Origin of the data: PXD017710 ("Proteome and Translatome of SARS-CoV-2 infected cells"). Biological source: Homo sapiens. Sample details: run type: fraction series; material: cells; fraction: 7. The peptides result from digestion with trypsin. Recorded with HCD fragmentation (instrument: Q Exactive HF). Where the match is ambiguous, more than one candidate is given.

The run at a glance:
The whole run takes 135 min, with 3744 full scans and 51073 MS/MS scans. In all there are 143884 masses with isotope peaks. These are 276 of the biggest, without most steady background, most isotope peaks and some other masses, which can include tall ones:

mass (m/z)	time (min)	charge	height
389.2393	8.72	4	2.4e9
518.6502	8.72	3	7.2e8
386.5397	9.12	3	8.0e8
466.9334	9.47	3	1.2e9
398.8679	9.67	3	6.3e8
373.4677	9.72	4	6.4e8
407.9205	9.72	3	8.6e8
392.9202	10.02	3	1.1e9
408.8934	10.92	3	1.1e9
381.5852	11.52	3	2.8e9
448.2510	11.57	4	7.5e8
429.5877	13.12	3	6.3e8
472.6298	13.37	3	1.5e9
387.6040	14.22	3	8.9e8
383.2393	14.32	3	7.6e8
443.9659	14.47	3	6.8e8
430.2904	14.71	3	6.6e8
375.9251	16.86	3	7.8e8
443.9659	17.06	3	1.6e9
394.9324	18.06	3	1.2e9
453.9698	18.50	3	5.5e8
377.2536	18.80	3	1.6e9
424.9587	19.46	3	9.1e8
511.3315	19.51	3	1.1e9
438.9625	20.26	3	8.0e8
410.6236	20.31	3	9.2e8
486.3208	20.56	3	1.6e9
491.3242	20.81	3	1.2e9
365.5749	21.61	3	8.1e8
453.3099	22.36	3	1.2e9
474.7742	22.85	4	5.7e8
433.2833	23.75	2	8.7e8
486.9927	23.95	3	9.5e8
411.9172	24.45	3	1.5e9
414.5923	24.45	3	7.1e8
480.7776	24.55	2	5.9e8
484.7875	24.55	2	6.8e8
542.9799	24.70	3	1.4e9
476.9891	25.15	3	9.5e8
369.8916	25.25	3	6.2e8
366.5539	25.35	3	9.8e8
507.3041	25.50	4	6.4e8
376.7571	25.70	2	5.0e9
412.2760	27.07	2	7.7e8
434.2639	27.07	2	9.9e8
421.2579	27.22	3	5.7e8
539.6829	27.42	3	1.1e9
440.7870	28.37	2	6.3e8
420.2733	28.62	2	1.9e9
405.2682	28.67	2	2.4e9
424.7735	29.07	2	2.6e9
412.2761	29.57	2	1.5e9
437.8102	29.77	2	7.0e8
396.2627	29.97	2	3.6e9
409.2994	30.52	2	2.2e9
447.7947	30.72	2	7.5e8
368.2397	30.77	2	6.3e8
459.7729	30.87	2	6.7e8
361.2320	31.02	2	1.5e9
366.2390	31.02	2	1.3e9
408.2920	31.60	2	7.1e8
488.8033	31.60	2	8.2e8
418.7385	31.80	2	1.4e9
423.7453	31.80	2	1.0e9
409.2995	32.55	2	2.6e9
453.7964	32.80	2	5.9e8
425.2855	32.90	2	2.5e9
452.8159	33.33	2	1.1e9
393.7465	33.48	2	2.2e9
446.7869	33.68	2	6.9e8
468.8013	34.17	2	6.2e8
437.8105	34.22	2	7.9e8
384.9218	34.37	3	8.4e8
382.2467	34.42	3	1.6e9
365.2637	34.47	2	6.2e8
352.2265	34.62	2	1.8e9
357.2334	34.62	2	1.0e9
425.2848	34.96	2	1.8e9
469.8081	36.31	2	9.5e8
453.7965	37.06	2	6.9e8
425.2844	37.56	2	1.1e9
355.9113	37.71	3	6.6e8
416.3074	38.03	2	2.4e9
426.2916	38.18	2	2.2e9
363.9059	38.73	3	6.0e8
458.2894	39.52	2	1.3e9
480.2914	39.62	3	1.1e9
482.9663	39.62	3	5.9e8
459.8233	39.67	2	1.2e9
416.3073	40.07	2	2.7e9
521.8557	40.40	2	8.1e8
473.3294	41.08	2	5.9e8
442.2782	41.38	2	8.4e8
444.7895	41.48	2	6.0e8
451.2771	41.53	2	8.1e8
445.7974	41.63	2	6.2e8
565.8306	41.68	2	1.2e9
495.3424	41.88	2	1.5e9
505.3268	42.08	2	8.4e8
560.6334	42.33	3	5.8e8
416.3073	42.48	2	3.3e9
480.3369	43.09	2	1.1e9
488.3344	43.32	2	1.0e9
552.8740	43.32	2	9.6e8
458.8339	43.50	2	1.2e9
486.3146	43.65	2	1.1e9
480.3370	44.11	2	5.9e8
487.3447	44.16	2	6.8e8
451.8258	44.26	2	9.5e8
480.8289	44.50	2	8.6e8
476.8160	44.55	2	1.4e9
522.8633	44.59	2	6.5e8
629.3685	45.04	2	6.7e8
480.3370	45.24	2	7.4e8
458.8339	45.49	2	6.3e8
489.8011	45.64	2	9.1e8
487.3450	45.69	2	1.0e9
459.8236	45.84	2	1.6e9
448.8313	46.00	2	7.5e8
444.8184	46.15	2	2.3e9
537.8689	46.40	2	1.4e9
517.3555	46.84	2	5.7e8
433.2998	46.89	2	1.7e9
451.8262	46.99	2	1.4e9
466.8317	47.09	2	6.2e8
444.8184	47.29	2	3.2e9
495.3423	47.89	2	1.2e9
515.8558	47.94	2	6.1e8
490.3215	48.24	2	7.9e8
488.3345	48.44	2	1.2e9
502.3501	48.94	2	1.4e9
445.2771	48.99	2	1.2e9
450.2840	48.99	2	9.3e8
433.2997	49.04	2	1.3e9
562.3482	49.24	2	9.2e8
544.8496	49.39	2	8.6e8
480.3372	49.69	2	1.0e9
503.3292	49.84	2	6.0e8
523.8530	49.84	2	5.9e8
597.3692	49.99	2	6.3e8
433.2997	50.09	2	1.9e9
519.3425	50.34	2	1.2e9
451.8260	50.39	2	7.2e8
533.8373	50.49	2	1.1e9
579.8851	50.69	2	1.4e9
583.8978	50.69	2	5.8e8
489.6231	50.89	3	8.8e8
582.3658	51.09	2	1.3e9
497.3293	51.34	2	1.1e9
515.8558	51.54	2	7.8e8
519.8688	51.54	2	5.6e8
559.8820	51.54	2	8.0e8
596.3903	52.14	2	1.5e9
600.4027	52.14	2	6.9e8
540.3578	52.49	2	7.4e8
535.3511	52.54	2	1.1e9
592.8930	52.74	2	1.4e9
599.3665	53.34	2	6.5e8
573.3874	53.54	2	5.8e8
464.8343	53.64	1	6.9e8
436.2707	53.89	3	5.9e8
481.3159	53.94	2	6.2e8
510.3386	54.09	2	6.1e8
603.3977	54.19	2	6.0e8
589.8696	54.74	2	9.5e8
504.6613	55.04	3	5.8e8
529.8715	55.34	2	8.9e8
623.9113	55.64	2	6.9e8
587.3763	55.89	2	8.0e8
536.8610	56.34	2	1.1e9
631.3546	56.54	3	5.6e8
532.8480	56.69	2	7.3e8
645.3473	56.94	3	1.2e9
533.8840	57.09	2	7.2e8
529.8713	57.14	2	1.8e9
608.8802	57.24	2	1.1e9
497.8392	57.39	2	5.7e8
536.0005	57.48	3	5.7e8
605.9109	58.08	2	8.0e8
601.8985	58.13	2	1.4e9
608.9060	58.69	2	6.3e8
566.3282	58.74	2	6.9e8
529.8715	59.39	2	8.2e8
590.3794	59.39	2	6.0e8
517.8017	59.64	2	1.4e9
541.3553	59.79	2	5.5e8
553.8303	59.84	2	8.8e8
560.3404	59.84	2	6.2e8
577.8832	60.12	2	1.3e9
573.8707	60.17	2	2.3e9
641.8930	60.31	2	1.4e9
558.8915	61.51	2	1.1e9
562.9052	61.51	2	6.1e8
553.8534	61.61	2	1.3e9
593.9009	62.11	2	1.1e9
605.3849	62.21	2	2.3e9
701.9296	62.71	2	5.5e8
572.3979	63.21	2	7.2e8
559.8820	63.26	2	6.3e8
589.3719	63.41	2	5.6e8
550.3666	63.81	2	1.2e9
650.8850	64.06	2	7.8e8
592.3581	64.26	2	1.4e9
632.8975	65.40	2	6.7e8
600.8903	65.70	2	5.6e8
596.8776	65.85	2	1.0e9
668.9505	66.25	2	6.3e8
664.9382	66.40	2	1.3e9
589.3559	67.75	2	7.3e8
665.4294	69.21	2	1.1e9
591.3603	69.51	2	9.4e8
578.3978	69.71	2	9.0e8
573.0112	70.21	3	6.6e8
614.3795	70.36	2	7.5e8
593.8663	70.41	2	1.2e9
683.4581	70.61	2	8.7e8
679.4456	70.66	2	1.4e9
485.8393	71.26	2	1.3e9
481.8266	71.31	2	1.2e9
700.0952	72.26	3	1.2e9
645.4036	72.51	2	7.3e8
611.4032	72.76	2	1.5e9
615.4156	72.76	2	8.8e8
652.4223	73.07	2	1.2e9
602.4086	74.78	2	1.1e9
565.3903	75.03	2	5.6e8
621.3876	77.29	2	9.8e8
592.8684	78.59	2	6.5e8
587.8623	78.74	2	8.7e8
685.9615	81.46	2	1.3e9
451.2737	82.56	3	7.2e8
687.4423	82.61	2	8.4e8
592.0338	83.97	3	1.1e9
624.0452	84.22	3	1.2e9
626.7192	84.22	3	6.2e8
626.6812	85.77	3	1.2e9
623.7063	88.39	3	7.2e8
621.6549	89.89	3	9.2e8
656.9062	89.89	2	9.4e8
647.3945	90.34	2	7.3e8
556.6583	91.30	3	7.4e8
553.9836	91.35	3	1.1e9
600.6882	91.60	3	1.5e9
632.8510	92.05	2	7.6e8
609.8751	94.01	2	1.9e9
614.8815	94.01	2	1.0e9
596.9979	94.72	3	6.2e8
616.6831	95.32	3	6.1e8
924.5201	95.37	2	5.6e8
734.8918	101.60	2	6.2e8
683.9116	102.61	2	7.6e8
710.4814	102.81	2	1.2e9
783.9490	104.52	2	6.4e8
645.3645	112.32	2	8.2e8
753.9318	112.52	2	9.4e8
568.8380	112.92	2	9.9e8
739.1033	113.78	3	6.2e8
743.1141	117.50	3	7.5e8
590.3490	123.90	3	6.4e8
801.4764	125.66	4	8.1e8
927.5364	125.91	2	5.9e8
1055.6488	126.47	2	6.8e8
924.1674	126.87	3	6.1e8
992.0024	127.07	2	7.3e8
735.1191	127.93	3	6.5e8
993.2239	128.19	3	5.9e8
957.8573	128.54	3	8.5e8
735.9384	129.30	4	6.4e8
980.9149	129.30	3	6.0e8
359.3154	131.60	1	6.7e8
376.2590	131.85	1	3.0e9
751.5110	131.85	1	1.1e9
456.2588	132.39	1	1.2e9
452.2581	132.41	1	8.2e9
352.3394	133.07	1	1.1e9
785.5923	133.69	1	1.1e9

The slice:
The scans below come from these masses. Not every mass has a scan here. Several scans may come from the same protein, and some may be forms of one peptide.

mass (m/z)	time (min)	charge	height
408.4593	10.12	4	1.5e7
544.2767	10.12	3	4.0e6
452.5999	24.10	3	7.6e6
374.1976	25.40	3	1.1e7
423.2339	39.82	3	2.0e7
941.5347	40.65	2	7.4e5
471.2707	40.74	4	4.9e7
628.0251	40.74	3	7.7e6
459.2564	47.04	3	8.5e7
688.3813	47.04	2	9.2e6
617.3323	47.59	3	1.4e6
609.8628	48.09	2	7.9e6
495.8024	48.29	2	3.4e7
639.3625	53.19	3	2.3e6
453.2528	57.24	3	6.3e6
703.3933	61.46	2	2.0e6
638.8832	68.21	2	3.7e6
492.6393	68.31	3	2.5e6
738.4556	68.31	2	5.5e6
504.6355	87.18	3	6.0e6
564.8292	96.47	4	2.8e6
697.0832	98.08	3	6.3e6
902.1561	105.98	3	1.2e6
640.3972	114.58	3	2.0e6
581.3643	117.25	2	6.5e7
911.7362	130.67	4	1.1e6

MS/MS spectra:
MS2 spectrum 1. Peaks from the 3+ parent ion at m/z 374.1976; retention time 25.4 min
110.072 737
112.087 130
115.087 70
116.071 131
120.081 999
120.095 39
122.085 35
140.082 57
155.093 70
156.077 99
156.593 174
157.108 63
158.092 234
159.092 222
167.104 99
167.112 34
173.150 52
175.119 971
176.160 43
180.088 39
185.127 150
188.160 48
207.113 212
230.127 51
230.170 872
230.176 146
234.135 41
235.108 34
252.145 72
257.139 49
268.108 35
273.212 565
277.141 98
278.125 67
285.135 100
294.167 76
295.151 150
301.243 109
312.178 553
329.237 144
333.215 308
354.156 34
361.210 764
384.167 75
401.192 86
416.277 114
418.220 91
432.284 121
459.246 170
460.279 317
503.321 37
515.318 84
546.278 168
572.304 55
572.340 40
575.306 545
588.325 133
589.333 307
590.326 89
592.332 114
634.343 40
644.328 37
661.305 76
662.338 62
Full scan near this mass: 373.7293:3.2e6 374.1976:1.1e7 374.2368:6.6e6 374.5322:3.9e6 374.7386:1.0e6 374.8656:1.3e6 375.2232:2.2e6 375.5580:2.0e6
Peptide call: (tmt)-MVDSFHR [very strong]
From: Liprin-alpha-1 (PPFIA1, Q13136) (or a close relative)
Fragment annotation: 175.119 [y1] | 312.178 [y2] | 156.593 [y2++] | 459.246 [y3] | 230.127 [y3++] | 546.278 [y4] | 661.305 [y5] | 361.210 [b1] | 460.279 [b2] | 575.306 [b3] | 662.338 [b4] | 157.108 [y1-H2O] | 158.092 [y1-NH3] | 294.167 [y2-H2O] | 295.151 [y2-NH3] | 644.328 [b4-H2O] | 333.215 [a1] | 432.284 [a2] | 634.343 [a4] | 207.113 [int(SF-CO)] | 235.108 [int(SF)] | 257.139 [int(FH-CO)] | 285.135 [int(FH)] | 110.072 [imm H] | 112.087 [imm R-NH3] | 120.081 [imm F] | 230.170 [intact tag]

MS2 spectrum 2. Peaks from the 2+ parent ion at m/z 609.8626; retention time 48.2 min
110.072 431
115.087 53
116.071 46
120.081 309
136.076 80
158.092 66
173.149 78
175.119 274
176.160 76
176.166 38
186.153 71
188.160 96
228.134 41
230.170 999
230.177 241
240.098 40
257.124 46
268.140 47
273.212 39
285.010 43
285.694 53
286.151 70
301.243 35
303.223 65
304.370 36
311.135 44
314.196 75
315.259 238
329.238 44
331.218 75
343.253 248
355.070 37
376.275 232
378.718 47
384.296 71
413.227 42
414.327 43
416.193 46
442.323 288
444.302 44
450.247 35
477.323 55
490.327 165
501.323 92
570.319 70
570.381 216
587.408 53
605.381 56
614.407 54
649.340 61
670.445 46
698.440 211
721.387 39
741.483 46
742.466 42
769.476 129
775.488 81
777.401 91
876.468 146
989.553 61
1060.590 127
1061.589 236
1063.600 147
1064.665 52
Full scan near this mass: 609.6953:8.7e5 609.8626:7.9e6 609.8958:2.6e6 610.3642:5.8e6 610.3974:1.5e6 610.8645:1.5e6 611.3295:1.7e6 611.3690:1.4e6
Peptide call: (tmt)-LVQQAFQR [very strong]
From: AT-rich interactive domain-containing protein 3B (ARID3B, Q8IVW6)
Fragment annotation: 175.119 [y1] | 450.247 [y3] | 649.340 [y5] | 777.401 [y6] | 876.468 [y7] | 343.253 [b1] | 442.323 [b2] | 570.381 [b3] | 698.440 [b4] | 769.476 [b5] | 158.092 [y1-NH3] | 286.151 [y2-NH3] | 315.259 [a1] | 414.327 [a2] | 670.445 [a4] | 741.483 [a5] | 120.081 [imm F] | 230.170 [intact tag]
Another precursor seems to contribute: (tmt)-TLGLQTK(tmt) (2+), giving 376.275 [y1] | 444.302 [b2] | 477.323 [y2] | 501.323 [b3] | 605.381 [y3] | 614.407 [b4] | 742.466 [b5] | 775.488 [y5]

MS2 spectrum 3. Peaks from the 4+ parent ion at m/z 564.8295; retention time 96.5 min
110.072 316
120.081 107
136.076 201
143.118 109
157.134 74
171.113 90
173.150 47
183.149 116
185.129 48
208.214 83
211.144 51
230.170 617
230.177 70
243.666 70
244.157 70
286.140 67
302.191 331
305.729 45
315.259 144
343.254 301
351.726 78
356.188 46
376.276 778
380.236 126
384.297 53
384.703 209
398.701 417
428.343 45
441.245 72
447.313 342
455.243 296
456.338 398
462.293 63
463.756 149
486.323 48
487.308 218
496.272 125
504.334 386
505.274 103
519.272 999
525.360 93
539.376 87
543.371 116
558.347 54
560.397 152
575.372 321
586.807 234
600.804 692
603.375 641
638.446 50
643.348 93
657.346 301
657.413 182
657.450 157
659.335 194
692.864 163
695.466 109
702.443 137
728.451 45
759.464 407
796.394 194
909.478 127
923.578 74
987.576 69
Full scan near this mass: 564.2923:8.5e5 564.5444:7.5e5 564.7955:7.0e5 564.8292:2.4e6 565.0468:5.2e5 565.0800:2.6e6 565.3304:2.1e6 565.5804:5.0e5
Peptide call: (tmt)-HEYHLQYLALALAQK(tmt) [very strong]
From: RNA polymerase II-associated protein 1 (RPAP1, Q9BWH6)
Fragment annotation: 376.276 [y1] | 504.334 [y2] | 575.372 [y3] | 496.272 [b2] | 659.335 [b3] | 796.394 [b4] | 398.701 [b4++] | 909.478 [b5] | 455.243 [b5++] | 519.272 [b6++] | 600.804 [b7++] | 657.346 [b8++] | 692.864 [b9++] | 486.323 [y2-H2O] | 487.308 [y2-NH3] | 244.157 [y2-NH3++] | 558.347 [y3-NH3] | 157.134 [int(LA-CO)] | 185.129 [int(LA)] | 110.072 [imm H] | 136.076 [imm Y] | 230.170 [intact tag]

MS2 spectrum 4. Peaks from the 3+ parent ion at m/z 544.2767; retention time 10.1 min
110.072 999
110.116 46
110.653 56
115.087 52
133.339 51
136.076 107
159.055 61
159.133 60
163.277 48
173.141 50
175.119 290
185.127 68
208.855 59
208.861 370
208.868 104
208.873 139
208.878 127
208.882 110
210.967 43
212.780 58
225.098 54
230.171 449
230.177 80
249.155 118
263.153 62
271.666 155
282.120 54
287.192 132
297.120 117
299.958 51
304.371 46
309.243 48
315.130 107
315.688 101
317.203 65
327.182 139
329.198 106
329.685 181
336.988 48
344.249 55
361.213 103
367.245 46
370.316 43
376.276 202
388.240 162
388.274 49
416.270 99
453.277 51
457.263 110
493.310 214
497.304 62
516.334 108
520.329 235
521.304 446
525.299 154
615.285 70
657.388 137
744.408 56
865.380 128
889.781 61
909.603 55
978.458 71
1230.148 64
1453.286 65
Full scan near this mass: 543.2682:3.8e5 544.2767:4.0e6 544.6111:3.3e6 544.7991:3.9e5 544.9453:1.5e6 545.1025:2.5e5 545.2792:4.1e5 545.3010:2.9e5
Peptide call: (tmt)-GTHQLYSTSHDR [very strong]
From: U3 small nucleolar RNA-interacting protein 2 (RRP9, O43818)
Fragment annotation: 175.119 [y1] | 615.285 [y5] | 865.380 [y7] | 978.458 [y8] | 287.192 [b1] | 388.240 [b2] | 525.299 [b3] | 263.153 [b3++] | 327.182 [b4++] | 497.304 [a3] | 110.072 [imm H] | 136.076 [imm Y] | 230.171 [intact tag]

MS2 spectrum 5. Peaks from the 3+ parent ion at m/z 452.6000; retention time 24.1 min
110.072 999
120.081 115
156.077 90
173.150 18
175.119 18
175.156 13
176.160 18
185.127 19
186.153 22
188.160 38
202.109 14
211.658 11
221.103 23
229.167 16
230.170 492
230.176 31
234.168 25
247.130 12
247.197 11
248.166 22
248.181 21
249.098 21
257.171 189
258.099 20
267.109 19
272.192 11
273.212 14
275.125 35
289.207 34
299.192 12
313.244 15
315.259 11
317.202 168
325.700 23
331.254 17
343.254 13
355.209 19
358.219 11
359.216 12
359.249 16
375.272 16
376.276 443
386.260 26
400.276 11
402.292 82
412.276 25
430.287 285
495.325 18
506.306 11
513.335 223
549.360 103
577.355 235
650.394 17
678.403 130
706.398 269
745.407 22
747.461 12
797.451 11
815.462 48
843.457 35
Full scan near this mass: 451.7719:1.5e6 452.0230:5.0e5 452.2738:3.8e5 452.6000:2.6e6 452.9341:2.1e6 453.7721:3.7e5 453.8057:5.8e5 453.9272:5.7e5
Peptide call: (tmt)-SLFEHHK(tmt) [very strong]
From: Liprin-alpha-1 (PPFIA1, Q13136) (or a close relative)
Fragment annotation: 376.276 [y1] | 513.335 [y2] | 257.171 [y2++] | 650.394 [y3] | 325.700 [y3++] | 317.202 [b1] | 430.287 [b2] | 577.355 [b3] | 706.398 [b4] | 843.457 [b5] | 359.249 [y1-NH3] | 495.325 [y2-H2O] | 412.276 [b2-H2O] | 289.207 [a1] | 402.292 [a2] | 549.360 [a3] | 678.403 [a4] | 815.462 [a5] | 247.130 [int(HH-CO)] | 249.098 [int(EH-H2O)] | 267.109 [int(EH)] | 275.125 [int(HH)] | 110.072 [imm H] | 120.081 [imm F] | 230.170 [intact tag]

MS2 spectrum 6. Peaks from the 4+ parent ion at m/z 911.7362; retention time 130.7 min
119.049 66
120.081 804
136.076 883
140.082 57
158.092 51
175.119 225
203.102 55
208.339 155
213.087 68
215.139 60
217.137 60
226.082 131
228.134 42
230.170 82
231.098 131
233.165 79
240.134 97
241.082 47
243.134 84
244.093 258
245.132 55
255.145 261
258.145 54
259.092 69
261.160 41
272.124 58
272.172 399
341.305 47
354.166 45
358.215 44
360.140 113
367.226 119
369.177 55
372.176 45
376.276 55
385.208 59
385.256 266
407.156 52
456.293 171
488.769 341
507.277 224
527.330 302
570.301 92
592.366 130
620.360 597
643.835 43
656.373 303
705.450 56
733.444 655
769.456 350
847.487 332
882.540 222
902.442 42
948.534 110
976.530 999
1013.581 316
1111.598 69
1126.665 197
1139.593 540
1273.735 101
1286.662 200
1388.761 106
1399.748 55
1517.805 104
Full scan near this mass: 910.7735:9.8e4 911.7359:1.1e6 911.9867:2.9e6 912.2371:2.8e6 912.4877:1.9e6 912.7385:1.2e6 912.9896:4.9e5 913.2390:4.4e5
Peptide call: (tmt)-YNLINEYFLVGVTEELEDFIMLLEAALPR [very strong]
From: Heparan sulfate 2-O-sulfotransferase 1 (HS2ST1, Q7LGA3)
Fragment annotation: 175.119 [y1] | 272.172 [y2] | 385.256 [y3] | 456.293 [y4] | 527.330 [y5] | 656.373 [y6] | 769.456 [y7] | 882.540 [y8] | 1013.581 [y9] | 1126.665 [y10] | 1273.735 [y11] | 1388.761 [y12] | 1517.805 [y13] | 507.277 [b2] | 620.360 [b3] | 733.444 [b4] | 847.487 [b5] | 976.530 [b6] | 1139.593 [b7] | 1286.662 [b8] | 1399.748 [b9] | 158.092 [y1-NH3] | 255.145 [y2-NH3] | 592.366 [a3] | 705.450 [a4] | 948.534 [a6] | 1111.598 [a7] | 203.102 [int(TE-CO)] | 213.087 [int(TE-H2O)] | 215.139 [int(EL-CO)] | 217.137 [int(IM-CO)] | 226.082 [int(NE-H2O)] | 228.134 [int(NL)] | 231.098 [int(TE)] | 233.165 [int(FL-CO)] | 240.134 [int(GVT-H2O)] | 241.082 [int(EE-H2O)] | 243.134 [int(EL)] | 244.093 [int(NE)] | 245.132 [int(IM)] | 258.145 [int(GVT)] | 259.092 [int(EE)] | 261.160 [int(FL)] | 272.124 [int(EAA)] | 354.166 [int(EEL-H2O)] | 358.215 [int(IML)] | 360.140 [int(TEE)] | 372.176 [int(EEL)] | 385.208 [int(LEAA)] | 407.156 [int(NEY)] | 120.081 [imm F] | 136.076 [imm Y] | 230.170 [intact tag]

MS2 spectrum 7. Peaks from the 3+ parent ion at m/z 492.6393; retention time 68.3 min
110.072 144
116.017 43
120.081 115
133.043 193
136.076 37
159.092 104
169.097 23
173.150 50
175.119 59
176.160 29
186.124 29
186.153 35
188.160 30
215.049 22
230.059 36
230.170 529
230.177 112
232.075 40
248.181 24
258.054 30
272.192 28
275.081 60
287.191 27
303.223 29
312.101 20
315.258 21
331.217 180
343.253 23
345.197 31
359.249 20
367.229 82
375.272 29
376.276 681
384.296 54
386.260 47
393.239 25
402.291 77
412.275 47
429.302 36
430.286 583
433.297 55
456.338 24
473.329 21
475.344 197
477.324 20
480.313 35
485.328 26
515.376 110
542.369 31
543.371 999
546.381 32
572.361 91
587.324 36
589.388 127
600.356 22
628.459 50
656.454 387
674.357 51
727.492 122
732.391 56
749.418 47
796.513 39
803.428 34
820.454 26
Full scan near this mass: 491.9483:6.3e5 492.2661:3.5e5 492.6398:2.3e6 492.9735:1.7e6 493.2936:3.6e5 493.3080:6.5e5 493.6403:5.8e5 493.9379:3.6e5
Peptide call: (tmt)-TVLIAC(cam)NVK(tmt) [very strong]
From: DNA replication licensing factor MCM3 (MCM3, P25205)
Fragment annotation: 376.276 [y1] | 475.344 [y2] | 589.388 [y3] | 749.418 [y4] | 820.454 [y5] | 331.217 [b1] | 430.286 [b2] | 543.371 [b3] | 656.454 [b4] | 727.492 [b5] | 359.249 [y1-NH3] | 572.361 [y3-NH3] | 732.391 [y4-NH3] | 803.428 [y5-NH3] | 412.275 [b2-H2O] | 303.223 [a1] | 402.291 [a2] | 515.376 [a3] | 628.459 [a4] | 232.075 [int(AC(cam))] | 275.081 [int(C(cam)N)] | 133.043 [imm C(cam)] | 230.170 [intact tag]

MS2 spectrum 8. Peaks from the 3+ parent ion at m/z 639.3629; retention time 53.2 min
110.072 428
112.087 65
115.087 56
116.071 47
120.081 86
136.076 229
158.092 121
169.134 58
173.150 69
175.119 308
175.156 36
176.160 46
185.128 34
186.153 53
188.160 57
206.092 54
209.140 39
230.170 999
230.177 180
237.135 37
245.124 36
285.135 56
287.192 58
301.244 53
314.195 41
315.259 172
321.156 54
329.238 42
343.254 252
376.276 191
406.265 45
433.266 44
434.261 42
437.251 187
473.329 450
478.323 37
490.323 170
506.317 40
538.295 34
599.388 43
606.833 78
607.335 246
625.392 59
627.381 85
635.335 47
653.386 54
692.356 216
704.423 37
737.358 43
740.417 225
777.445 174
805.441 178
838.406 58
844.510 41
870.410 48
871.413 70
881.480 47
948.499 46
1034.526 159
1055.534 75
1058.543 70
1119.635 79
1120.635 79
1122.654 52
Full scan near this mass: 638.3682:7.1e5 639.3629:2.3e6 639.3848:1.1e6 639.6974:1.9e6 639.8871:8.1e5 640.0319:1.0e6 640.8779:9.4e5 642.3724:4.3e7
Peptide call: (tmt)-LFHVRPVTQGDVYR [very strong]
From: Rho-associated protein kinase 1 (ROCK1, Q13464)
Fragment annotation: 175.119 [y1] | 437.251 [y3] | 737.358 [y6] | 838.406 [y7] | 1034.526 [y9] | 343.254 [b1] | 490.323 [b2] | 627.381 [b3] | 314.195 [b3++] | 740.417 [b11++] | 158.092 [y1-NH3] | 321.156 [y2-NH3] | 433.266 [b5-NH3++] | 315.259 [a1] | 599.388 [a3] | 110.072 [imm H] | 112.087 [imm R-NH3] | 120.081 [imm F] | 136.076 [imm Y] | 230.170 [intact tag]

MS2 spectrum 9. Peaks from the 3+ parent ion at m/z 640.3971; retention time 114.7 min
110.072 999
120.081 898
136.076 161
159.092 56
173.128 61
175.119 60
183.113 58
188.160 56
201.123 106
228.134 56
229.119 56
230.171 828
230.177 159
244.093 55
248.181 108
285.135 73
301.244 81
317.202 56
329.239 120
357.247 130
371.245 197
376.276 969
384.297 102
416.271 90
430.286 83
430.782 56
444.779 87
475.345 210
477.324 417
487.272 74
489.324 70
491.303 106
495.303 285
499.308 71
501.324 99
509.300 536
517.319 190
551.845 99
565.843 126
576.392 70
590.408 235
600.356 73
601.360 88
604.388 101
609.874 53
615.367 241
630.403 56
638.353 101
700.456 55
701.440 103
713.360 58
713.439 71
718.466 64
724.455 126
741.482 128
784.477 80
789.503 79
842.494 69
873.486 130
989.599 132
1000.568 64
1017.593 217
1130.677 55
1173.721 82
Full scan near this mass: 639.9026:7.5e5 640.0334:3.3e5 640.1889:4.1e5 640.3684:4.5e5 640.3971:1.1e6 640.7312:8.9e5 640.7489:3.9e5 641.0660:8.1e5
Peptide call: (tmt)-RLLEFELAQLTK(tmt) [very strong]
From: Rho-associated protein kinase 1 (ROCK1, Q13464)
Fragment annotation: 376.276 [y1] | 477.324 [y2] | 590.408 [y3] | 718.466 [y4] | 789.503 [y5] | 741.482 [b4] | 371.245 [b4++] | 444.779 [b5++] | 1017.593 [b6] | 509.300 [b6++] | 1130.677 [b7] | 565.843 [b7++] | 601.360 [b8++] | 700.456 [y4-H2O] | 701.440 [y4-NH3] | 724.455 [b4-NH3] | 1000.568 [b6-NH3] | 989.599 [a6] | 120.081 [imm F] | 230.171 [intact tag]

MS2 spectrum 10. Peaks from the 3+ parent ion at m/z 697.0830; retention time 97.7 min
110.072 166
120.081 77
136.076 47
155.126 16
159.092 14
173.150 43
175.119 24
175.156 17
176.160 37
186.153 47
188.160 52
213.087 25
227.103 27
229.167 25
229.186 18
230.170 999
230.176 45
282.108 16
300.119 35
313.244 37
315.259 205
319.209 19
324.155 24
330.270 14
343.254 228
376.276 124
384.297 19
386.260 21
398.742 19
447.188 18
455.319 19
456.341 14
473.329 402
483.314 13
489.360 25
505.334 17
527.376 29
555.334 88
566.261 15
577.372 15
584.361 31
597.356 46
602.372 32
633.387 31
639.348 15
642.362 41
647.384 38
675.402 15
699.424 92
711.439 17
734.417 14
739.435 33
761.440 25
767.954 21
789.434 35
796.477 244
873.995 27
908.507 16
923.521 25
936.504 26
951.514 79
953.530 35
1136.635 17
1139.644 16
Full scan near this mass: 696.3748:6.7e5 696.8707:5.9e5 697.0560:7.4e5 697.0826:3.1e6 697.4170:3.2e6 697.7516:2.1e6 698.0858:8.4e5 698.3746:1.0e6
Peptide call: (tmt)-LPDSFFK(tmt)PPEPK(tmt) [very strong]
From: Transcriptional coactivator YAP1 (YAP1, P46937)
Fragment annotation: 376.276 [y1] | 473.329 [y2] | 602.372 [y3] | 699.424 [y4] | 796.477 [y5] | 398.742 [y5++] | 577.372 [y6++] | 767.954 [y9++] | 873.995 [y11++] | 343.254 [b1] | 555.334 [b3] | 642.362 [b4] | 789.434 [b5] | 936.504 [b6] | 647.384 [b7++] | 455.319 [y2-H2O] | 584.361 [y3-H2O] | 315.259 [a1] | 761.440 [a5] | 908.507 [a6] | 213.087 [int(PD)] | 227.103 [int(PE)] | 282.108 [int(PDS-H2O)] | 300.119 [int(PDS)] | 324.155 [int(PPE)] | 447.188 [int(PDSF)] | 505.334 [int(FK(tmt))] | 739.435 [int(SFFK(tmt))] | 951.514 [int(PDSFFK(tmt))] | 120.081 [imm F] | 230.170 [intact tag]

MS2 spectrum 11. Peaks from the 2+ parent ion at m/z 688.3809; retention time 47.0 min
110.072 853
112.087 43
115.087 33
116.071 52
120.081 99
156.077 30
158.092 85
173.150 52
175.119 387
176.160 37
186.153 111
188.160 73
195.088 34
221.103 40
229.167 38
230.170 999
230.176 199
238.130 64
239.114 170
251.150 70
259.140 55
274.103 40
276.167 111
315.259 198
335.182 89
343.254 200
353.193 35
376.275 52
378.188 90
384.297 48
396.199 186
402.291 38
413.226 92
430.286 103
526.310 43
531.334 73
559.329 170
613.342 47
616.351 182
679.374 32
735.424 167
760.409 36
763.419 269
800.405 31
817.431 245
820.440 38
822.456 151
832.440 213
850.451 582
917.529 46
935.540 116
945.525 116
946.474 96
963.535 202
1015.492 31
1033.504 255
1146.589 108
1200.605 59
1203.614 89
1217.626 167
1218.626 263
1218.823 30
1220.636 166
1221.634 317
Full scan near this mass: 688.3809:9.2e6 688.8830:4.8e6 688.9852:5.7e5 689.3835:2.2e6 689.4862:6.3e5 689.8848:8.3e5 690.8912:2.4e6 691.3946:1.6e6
Peptide call: (tmt)-LSEGFSIHTR [very strong]
From: Proteasome subunit beta type-1 (PSMB1, P20618)
Fragment annotation: 175.119 [y1] | 276.167 [y2] | 413.226 [y3] | 526.310 [y4] | 613.342 [y5] | 760.409 [y6] | 817.431 [y7] | 946.474 [y8] | 1033.504 [y9] | 343.254 [b1] | 430.286 [b2] | 559.329 [b3] | 616.351 [b4] | 763.419 [b5] | 850.451 [b6] | 963.535 [b7] | 158.092 [y1-NH3] | 259.140 [y2-NH3] | 396.199 [y3-NH3] | 800.405 [y7-NH3] | 1015.492 [y9-H2O] | 832.440 [b6-H2O] | 945.525 [b7-H2O] | 315.259 [a1] | 402.291 [a2] | 531.334 [a3] | 735.424 [a5] | 822.456 [a6] | 935.540 [a7] | 679.374 [precursor-H2O++] | 221.103 [int(HT-H2O)] | 239.114 [int(HT)] | 251.150 [int(IH)] | 274.103 [int(SEG)] | 110.072 [imm H] | 112.087 [imm R-NH3] | 120.081 [imm F] | 230.170 [intact tag]

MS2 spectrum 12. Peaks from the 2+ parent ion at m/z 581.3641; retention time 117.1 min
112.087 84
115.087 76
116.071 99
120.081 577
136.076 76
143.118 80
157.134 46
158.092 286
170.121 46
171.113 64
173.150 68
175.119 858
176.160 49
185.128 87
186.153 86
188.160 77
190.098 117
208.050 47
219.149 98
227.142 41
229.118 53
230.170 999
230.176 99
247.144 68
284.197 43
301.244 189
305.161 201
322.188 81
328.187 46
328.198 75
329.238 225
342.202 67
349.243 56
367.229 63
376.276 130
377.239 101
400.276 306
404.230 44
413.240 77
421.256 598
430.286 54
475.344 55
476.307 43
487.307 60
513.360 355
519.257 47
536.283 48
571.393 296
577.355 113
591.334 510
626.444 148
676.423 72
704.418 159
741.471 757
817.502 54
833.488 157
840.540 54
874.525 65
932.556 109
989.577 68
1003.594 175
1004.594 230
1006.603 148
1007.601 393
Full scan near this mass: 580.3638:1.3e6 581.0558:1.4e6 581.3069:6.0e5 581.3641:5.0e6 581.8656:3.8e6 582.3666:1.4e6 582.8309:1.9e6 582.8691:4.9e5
Peptide call: (tmt)-VALLDVFR [very strong]
From: DNA replication licensing factor MCM3 (MCM3, P25205)
Fragment annotation: 175.119 [y1] | 322.188 [y2] | 421.256 [y3] | 536.283 [y4] | 833.488 [y7] | 329.238 [b1] | 400.276 [b2] | 513.360 [b3] | 626.444 [b4] | 741.471 [b5] | 840.540 [b6] | 158.092 [y1-NH3] | 305.161 [y2-NH3] | 404.230 [y3-NH3] | 519.257 [y4-NH3] | 301.244 [a1] | 157.134 [int(AL-CO)] | 185.128 [int(AL)] | 219.149 [int(VF-CO)] | 229.118 [int(LD)] | 247.144 [int(VF)] | 328.187 [int(LDV)] | 342.202 [int(LLD)] | 413.240 [int(ALLD)] | 112.087 [imm R-NH3] | 120.081 [imm F] | 230.170 [intact tag]

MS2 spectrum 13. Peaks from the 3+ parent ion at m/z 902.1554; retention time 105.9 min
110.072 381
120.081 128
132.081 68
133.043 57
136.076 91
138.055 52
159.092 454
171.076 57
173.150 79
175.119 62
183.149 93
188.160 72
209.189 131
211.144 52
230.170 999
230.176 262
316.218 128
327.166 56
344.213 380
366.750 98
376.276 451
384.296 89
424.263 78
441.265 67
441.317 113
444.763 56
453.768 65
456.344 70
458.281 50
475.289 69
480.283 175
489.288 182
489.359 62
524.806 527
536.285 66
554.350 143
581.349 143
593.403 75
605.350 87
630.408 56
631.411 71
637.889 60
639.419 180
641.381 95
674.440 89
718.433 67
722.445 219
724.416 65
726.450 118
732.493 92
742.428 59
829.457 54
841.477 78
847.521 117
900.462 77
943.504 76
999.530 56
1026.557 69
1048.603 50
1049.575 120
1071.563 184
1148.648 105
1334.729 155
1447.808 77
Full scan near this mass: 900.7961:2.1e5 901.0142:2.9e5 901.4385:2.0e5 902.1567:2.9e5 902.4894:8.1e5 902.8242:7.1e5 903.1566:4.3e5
Peptide call: (tmt)-NPLSTSNQWLWVSDDTVRK(tmt) [very strong]
From: Ubiquitin carboxyl-terminal hydrolase 30 (USP30, Q70CQ3)
Fragment annotation: 376.276 [y1] | 732.493 [y4] | 366.750 [y4++] | 847.521 [y5] | 424.263 [y5++] | 1049.575 [y7] | 1148.648 [y8] | 1334.729 [y9] | 1447.808 [y10] | 724.416 [y10++] | 344.213 [b1] | 441.265 [b2] | 554.350 [b3] | 641.381 [b4] | 742.428 [b5] | 829.457 [b6] | 943.504 [b7] | 1071.563 [b8] | 316.218 [a1] | 159.092 [imm W] | 230.170 [intact tag]

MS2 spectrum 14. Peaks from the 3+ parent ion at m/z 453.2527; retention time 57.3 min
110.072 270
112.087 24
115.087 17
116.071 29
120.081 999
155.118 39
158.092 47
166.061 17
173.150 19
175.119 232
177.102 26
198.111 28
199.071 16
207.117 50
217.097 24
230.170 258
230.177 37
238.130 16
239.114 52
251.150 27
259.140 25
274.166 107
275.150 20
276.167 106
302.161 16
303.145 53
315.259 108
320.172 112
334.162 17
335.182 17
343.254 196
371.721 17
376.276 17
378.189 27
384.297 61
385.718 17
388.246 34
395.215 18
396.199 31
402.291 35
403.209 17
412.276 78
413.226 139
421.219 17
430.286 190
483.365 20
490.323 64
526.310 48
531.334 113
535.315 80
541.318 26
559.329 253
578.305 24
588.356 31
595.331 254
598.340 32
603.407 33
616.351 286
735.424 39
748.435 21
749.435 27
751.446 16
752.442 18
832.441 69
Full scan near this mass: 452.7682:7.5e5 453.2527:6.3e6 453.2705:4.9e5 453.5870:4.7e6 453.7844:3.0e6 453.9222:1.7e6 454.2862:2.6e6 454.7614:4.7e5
Compared with scan 11, the neutral mass is about 18.01 Da lighter. Recurring here: that scan's b1, b2, b3, b4, y1, y2, y3 and y4. Moved by the same mass: scan 11's b6 to 832.441, y5 to 595.331.
Peptide call: (tmt)-LSEGFS(-h2o)IHTR [strong]
From: Proteasome subunit beta type-1 (PSMB1, P20618)
Fragment annotation: 175.119 [y1] | 276.167 [y2] | 413.226 [y3] | 207.117 [y3++] | 526.310 [y4] | 595.331 [y5] | 343.254 [b1] | 430.286 [b2] | 559.329 [b3] | 616.351 [b4] | 832.441 [b6] | 158.092 [y1-NH3] | 259.140 [y2-NH3] | 395.215 [y3-H2O] | 396.199 [y3-NH3] | 198.111 [y3-H2O++] | 578.305 [y5-NH3] | 412.276 [b2-H2O] | 541.318 [b3-H2O] | 598.340 [b4-H2O] | 315.259 [a1] | 402.291 [a2] | 531.334 [a3] | 588.356 [a4] | 217.097 [int(FS(-h2o))] | 239.114 [int(HT)] | 251.150 [int(IH)] | 302.161 [int(S(-h2o)IH-H2O)] | 320.172 [int(S(-h2o)IH)] | 421.219 [int(S(-h2o)IHT)] | 110.072 [imm H] | 112.087 [imm R-NH3] | 120.081 [imm F] | 230.170 [intact tag]

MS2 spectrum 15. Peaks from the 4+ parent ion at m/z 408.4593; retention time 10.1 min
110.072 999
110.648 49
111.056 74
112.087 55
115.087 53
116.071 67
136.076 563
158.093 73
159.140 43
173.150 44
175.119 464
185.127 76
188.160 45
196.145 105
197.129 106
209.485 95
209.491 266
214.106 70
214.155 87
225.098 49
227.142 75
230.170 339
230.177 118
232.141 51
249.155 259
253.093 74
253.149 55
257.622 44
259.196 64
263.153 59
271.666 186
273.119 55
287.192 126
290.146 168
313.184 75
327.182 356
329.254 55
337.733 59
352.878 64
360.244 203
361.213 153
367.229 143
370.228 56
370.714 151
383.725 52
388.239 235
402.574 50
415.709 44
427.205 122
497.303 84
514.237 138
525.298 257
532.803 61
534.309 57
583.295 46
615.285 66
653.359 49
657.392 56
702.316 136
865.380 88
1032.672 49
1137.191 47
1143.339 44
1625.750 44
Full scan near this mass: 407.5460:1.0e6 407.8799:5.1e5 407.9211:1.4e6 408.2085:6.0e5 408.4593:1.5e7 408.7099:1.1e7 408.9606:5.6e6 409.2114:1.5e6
The same neutral mass as scan 4, at another charge and at about the same time. The peaks in common include that scan's b1, b2, b3, b3++, b4++, y1, y5 and y7.
Peptide call: (tmt)-GTHQLYSTSHDR [very strong]
From: U3 small nucleolar RNA-interacting protein 2 (RRP9, O43818)
Fragment annotation: 175.119 [y1] | 290.146 [y2] | 427.205 [y3] | 214.106 [y3++] | 514.237 [y4] | 257.622 [y4++] | 615.285 [y5] | 702.316 [y6] | 865.380 [y7] | 287.192 [b1] | 388.239 [b2] | 525.298 [b3] | 263.153 [b3++] | 653.359 [b4] | 327.182 [b4++] | 383.725 [b5++] | 158.093 [y1-NH3] | 273.119 [y2-NH3] | 370.228 [b2-H2O] | 259.196 [a1] | 360.244 [a2] | 497.303 [a3] | 225.098 [int(SH)] | 253.093 [int(HD)] | 110.072 [imm H] | 112.087 [imm R-NH3] | 136.076 [imm Y] | 230.170 [intact tag]

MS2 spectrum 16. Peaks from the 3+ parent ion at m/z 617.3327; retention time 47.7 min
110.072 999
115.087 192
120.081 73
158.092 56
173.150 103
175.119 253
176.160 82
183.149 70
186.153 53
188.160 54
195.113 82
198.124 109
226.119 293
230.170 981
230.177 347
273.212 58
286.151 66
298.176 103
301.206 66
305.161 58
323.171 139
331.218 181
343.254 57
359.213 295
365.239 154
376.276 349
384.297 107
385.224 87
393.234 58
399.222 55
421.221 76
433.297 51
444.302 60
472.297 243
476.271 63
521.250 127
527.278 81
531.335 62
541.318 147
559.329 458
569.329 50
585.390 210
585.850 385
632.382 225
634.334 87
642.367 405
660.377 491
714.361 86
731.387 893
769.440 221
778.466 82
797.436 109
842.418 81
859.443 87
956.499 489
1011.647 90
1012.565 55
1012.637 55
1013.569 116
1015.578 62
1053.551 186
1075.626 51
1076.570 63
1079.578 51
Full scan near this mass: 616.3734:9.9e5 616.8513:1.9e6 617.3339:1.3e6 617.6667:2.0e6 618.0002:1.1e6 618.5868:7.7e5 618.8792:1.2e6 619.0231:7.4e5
Peptide call: (tmt)-ELSTHPPQPLSMQR [very strong]
From: RNA polymerase II-associated protein 1 (RPAP1, Q9BWH6)
Fragment annotation: 175.119 [y1] | 521.250 [y4] | 634.334 [y5] | 731.387 [y6] | 859.443 [y7] | 956.499 [y8] | 1053.551 [y9] | 527.278 [y9++] | 359.213 [b1] | 472.297 [b2] | 559.329 [b3] | 660.377 [b4] | 797.436 [b5] | 399.222 [b5++] | 158.092 [y1-NH3] | 286.151 [y2-NH3] | 714.361 [y6-NH3] | 842.418 [y7-NH3] | 421.221 [y7-H2O++] | 541.318 [b3-H2O] | 642.367 [b4-H2O] | 331.218 [a1] | 444.302 [a2] | 531.335 [a3] | 632.382 [a4] | 769.440 [a5] | 195.113 [int(PP)] | 198.124 [int(PQ-CO)] | 226.119 [int(PQ)] | 298.176 [int(PLS)] | 323.171 [int(PPQ)] | 110.072 [imm H] | 230.170 [intact tag]

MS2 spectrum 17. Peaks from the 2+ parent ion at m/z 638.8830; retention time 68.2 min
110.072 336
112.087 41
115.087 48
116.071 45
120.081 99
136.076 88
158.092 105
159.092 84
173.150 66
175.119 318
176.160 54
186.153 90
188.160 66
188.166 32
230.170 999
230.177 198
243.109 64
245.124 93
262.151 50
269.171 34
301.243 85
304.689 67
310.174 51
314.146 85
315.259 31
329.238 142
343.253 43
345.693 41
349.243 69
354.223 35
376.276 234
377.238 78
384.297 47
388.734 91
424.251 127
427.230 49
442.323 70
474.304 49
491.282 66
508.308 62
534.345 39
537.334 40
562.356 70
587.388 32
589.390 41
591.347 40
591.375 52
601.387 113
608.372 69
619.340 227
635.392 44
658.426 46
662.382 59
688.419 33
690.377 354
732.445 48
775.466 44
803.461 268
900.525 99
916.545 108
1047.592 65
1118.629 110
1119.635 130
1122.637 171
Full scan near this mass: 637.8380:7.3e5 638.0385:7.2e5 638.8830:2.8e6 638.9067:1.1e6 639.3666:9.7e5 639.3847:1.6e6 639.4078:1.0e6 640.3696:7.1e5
Peptide call: (tmt)-FNQAILVSR [very strong]
From: Lysophospholipid acyltransferase LPCAT4 (LPCAT4, Q643R3)
Fragment annotation: 175.119 [y1] | 262.151 [y2] | 474.304 [y4] | 587.388 [y5] | 658.426 [y6] | 900.525 [y8] | 377.238 [b1] | 491.282 [b2] | 619.340 [b3] | 690.377 [b4] | 803.461 [b5] | 916.545 [b6] | 158.092 [y1-NH3] | 245.124 [y2-NH3] | 349.243 [a1] | 591.347 [a3] | 662.382 [a4] | 775.466 [a5] | 314.146 [int(NQA)] | 427.230 [int(NQAI)] | 112.087 [imm R-NH3] | 120.081 [imm F] | 230.170 [intact tag]

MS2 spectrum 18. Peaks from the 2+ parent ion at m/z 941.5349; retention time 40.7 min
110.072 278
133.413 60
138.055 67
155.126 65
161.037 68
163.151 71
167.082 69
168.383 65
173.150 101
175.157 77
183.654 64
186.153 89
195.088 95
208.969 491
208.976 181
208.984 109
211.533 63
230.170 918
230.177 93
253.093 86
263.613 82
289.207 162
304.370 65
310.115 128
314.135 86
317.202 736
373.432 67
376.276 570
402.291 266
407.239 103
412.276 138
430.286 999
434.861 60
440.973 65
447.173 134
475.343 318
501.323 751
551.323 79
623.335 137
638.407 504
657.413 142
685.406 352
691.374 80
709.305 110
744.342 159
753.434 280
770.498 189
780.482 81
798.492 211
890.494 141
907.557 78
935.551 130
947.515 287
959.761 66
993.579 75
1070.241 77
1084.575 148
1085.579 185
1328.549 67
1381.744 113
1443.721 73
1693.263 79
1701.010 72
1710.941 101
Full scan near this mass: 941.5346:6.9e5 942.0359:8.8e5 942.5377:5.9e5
Peptide call: (tmt)-SLAPSIHGHDYVK(tmt) [very strong]
From: DNA replication licensing factor MCM3 (MCM3, P25205)
Fragment annotation: 376.276 [y1] | 475.343 [y2] | 638.407 [y3] | 753.434 [y4] | 890.494 [y5] | 947.515 [y6] | 1084.575 [y7] | 1381.744 [y10] | 691.374 [y10++] | 317.202 [b1] | 430.286 [b2] | 501.323 [b3] | 685.406 [b5] | 798.492 [b6] | 935.551 [b7] | 412.276 [b2-H2O] | 780.482 [b6-H2O] | 289.207 [a1] | 402.291 [a2] | 657.413 [a5] | 770.498 [a6] | 907.557 [a7] | 195.088 [int(HG)] | 253.093 [int(HD)] | 310.115 [int(GHD)] | 447.173 [int(HGHD)] | 110.072 [imm H] | 230.170 [intact tag] | 1085.579 [y7 isotope]

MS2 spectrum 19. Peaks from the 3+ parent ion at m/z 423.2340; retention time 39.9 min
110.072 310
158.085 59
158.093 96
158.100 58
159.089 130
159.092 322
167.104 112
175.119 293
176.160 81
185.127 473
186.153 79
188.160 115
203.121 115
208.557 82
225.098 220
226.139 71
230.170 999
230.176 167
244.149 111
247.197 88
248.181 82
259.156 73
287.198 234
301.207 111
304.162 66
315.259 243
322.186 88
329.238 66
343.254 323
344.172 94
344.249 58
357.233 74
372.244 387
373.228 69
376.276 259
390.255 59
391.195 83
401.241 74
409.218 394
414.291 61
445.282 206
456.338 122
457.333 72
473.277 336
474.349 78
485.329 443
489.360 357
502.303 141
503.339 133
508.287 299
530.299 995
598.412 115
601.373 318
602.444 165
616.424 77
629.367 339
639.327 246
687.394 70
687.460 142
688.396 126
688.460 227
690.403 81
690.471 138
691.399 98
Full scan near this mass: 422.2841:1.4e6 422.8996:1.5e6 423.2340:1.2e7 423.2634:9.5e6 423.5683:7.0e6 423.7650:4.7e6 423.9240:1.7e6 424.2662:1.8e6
Peptide call: no reliable match

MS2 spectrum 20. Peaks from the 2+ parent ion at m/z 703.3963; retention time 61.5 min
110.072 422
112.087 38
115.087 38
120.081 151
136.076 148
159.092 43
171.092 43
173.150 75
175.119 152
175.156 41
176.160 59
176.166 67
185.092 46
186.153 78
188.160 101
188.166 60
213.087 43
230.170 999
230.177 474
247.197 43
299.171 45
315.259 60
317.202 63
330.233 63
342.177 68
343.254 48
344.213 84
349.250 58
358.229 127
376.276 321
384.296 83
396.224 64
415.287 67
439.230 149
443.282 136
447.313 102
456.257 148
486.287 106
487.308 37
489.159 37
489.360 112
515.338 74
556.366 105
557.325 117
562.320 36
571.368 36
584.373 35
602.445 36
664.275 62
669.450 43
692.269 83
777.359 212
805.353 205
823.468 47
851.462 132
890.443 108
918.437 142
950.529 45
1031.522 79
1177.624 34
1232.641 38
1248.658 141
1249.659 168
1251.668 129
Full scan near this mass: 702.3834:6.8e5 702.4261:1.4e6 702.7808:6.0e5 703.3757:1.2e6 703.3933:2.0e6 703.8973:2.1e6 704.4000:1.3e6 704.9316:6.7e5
Peptide call: (tmt)-QQAFFVPPSR [very strong]
From: NAD-capped RNA hydrolase NUDT12 (NUDT12, Q9BQG2)
Fragment annotation: 175.119 [y1] | 456.257 [y4] | 358.229 [b1] | 486.287 [b2] | 557.325 [b3] | 851.462 [b5] | 950.529 [b6] | 342.177 [y3-NH3] | 439.230 [y4-NH3] | 1031.522 [y9-NH3] | 330.233 [a1] | 823.468 [a5] | 112.087 [imm R-NH3] | 120.081 [imm F] | 230.170 [intact tag]

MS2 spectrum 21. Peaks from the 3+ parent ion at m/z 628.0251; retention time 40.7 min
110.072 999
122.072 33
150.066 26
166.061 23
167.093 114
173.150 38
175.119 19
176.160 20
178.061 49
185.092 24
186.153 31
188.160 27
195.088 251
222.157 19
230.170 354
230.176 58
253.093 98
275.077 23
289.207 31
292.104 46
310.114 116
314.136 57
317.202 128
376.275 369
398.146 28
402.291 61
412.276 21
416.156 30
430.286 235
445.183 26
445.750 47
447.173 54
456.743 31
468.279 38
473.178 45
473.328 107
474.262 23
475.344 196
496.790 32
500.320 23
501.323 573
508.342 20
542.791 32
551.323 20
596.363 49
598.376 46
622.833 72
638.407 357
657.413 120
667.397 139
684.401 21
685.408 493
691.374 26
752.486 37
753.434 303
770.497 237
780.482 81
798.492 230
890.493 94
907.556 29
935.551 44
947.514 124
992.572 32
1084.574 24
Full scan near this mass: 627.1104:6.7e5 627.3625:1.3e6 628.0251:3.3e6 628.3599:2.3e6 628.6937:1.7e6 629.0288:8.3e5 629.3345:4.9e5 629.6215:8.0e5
The same neutral mass as scan 18, at another charge and at about the same time. Shared peaks include scan 18's y1, y2, y3, y4, y5, y6, y7 and y10++.
Peptide call: (tmt)-SLAPSIHGHDYVK(tmt) [very strong]
From: DNA replication licensing factor MCM3 (MCM3, P25205)
Fragment annotation: 376.275 [y1] | 475.344 [y2] | 638.407 [y3] | 753.434 [y4] | 890.493 [y5] | 445.750 [y5++] | 947.514 [y6] | 474.262 [y6++] | 1084.574 [y7] | 542.791 [y7++] | 691.374 [y10++] | 317.202 [b1] | 430.286 [b2] | 501.323 [b3] | 598.376 [b4] | 685.408 [b5] | 798.492 [b6] | 935.551 [b7] | 468.279 [b7++] | 992.572 [b8] | 496.790 [b8++] | 622.833 [b10++] | 412.276 [b2-H2O] | 667.397 [b5-H2O] | 780.482 [b6-H2O] | 289.207 [a1] | 402.291 [a2] | 473.328 [a3] | 657.413 [a5] | 770.497 [a6] | 907.556 [a7] | 167.093 [int(HG-CO)] | 185.092 [int(PS)] | 195.088 [int(HG)] | 253.093 [int(HD)] | 310.114 [int(GHD)] | 416.156 [int(HDY)] | 447.173 [int(HGHD)] | 473.178 [int(GHDY)] | 110.072 [imm H] | 230.170 [intact tag]

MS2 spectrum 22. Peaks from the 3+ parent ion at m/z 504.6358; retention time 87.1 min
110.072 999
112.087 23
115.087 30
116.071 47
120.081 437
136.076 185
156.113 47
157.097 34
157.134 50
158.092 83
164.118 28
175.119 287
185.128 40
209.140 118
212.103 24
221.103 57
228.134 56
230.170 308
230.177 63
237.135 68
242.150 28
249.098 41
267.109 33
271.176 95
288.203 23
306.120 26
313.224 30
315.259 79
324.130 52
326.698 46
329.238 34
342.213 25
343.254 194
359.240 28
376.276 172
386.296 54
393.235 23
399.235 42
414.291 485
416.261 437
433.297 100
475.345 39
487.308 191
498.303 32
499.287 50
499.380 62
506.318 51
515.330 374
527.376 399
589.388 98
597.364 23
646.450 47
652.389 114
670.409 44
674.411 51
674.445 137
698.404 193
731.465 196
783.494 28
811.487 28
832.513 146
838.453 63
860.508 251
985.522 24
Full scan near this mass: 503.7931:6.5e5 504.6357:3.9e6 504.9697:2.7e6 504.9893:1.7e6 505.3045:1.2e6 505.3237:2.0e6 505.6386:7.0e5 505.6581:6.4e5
Peptide call: (tmt)-LALFGEHVGALR [very strong]
From: RNA polymerase II-associated protein 1 (RPAP1, Q9BWH6)
Fragment annotation: 175.119 [y1] | 288.203 [y2] | 359.240 [y3] | 416.261 [y4] | 515.330 [y5] | 652.389 [y6] | 326.698 [y6++] | 838.453 [y8] | 985.522 [y9] | 343.254 [b1] | 414.291 [b2] | 527.376 [b3] | 674.445 [b4] | 731.465 [b5] | 860.508 [b6] | 499.287 [b7++] | 158.092 [y1-NH3] | 271.176 [y2-NH3] | 342.213 [y3-NH3] | 399.235 [y4-NH3] | 498.303 [y5-NH3] | 315.259 [a1] | 386.296 [a2] | 499.380 [a3] | 646.450 [a4] | 832.513 [a6] | 157.097 [int(VG)] | 157.134 [int(AL-CO)] | 185.128 [int(AL)] | 209.140 [int(HV-CO)] | 228.134 [int(VGA)] | 237.135 [int(HV)] | 242.150 [int(GAL)] | 249.098 [int(EH-H2O)] | 267.109 [int(EH)] | 306.120 [int(GEH-H2O)] | 324.130 [int(GEH)] | 110.072 [imm H] | 112.087 [imm R-NH3] | 120.081 [imm F] | 230.170 [intact tag]
Another precursor seems to contribute: (tmt)-VSAPNLLNVK(tmt) (3+), giving 376.276 [y1] | 475.345 [y2] | 487.308 [b3] | 589.388 [y3] | 698.404 [b5] | 811.487 [b6]

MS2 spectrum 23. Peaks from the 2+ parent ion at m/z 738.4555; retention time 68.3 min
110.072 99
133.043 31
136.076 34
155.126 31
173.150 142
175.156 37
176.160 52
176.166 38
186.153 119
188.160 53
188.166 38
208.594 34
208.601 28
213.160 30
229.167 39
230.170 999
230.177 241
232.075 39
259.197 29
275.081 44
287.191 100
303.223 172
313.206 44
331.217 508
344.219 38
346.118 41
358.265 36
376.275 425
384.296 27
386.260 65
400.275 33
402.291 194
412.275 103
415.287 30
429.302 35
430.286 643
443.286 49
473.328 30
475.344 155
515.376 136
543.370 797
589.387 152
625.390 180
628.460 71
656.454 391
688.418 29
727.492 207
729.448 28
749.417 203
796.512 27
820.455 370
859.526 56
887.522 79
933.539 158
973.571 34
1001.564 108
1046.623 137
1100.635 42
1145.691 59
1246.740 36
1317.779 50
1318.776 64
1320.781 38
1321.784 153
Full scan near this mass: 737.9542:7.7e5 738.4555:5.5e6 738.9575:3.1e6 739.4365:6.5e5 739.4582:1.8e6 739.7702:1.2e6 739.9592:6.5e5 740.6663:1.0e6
The same neutral mass as scan 7, at another charge and at about the same time. The peaks in common include scan 7's b3, b4, b5, y1, y2, y3, y4 and y5.
Peptide call: (tmt)-TVLIAC(cam)NVK(tmt) [very strong]
From: DNA replication licensing factor MCM3 (MCM3, P25205)
Fragment annotation: 376.275 [y1] | 475.344 [y2] | 589.387 [y3] | 749.417 [y4] | 820.455 [y5] | 933.539 [y6] | 1046.623 [y7] | 1145.691 [y8] | 331.217 [b1] | 430.286 [b2] | 543.370 [b3] | 656.454 [b4] | 727.492 [b5] | 887.522 [b6] | 1001.564 [b7] | 1100.635 [b8] | 358.265 [y1-H2O] | 412.275 [b2-H2O] | 303.223 [a1] | 402.291 [a2] | 515.376 [a3] | 628.460 [a4] | 859.526 [a6] | 973.571 [a7] | 729.448 [precursor-H2O++] | 213.160 [int(VL)] | 232.075 [int(AC(cam))] | 275.081 [int(C(cam)N)] | 346.118 [int(AC(cam)N)] | 133.043 [imm C(cam)] | 230.170 [intact tag]

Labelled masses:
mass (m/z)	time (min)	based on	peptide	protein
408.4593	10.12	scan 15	(tmt)-GTHQLYSTSHDR	RRP9
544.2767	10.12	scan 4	(tmt)-GTHQLYSTSHDR	RRP9
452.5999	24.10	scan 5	(tmt)-SLFEHHK(tmt)	PPFIA1 (or a close relative)
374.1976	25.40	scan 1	(tmt)-MVDSFHR	PPFIA1 (or a close relative)
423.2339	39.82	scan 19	unknown	-
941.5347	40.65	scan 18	(tmt)-SLAPSIHGHDYVK(tmt)	MCM3
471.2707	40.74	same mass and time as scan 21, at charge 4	(tmt)-SLAPSIHGHDYVK(tmt)	MCM3
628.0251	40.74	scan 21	(tmt)-SLAPSIHGHDYVK(tmt)	MCM3
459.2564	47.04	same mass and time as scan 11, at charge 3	(tmt)-LSEGFSIHTR	PSMB1
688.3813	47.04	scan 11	(tmt)-LSEGFSIHTR	PSMB1
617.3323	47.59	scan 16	(tmt)-ELSTHPPQPLSMQR	RPAP1
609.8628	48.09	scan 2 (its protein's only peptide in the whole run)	(tmt)-LVQQAFQR	ARID3B (rests on one peptide)
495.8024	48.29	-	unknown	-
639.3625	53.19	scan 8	(tmt)-LFHVRPVTQGDVYR	ROCK1
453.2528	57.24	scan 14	(tmt)-LSEGFS(-h2o)IHTR	PSMB1
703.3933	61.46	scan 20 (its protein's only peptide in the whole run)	(tmt)-QQAFFVPPSR	NUDT12 (rests on one peptide)
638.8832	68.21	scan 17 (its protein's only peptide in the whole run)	(tmt)-FNQAILVSR	LPCAT4 (rests on one peptide)
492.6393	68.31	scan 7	(tmt)-TVLIAC(cam)NVK(tmt)	MCM3
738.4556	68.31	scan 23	(tmt)-TVLIAC(cam)NVK(tmt)	MCM3
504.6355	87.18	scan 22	(tmt)-LALFGEHVGALR	RPAP1
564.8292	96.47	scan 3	(tmt)-HEYHLQYLALALAQK(tmt)	RPAP1
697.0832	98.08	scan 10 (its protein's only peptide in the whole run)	(tmt)-LPDSFFK(tmt)PPEPK(tmt)	YAP1 (rests on one peptide)
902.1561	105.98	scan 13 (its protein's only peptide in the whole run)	(tmt)-NPLSTSNQWLWVSDDTVRK(tmt)	USP30 (rests on one peptide)
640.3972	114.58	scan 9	(tmt)-RLLEFELAQLTK(tmt)	ROCK1
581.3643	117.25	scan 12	(tmt)-VALLDVFR	MCM3
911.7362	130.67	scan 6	(tmt)-YNLINEYFLVGVTEELEDFIMLLEAALPR	HS2ST1

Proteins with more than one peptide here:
- Scans 1 and 5: 2 peptides of Liprin-alpha-1 (PPFIA1, Q13136). These scans cover residues 166-172 and 1008-1014 of its 1202 residues. Each could also come from a close relative.
- Scans 3, 16 and 22: 3 peptides of RNA polymerase II-associated protein 1 (RPAP1, Q9BWH6). These scans cover residues 708-721, 950-964 and 1246-1257 of its 1393 residues.
- Scans 7, 12, 18, 21 and 23: 3 peptides of DNA replication licensing factor MCM3 (MCM3, P25205). These scans cover residues 258-266, 302-314 and 749-756 of its 808 residues.
- Scans 8 and 9: 2 peptides of Rho-associated protein kinase 1 (ROCK1, Q13464). These scans cover residues 819-830 and 1173-1186 of its 1354 residues.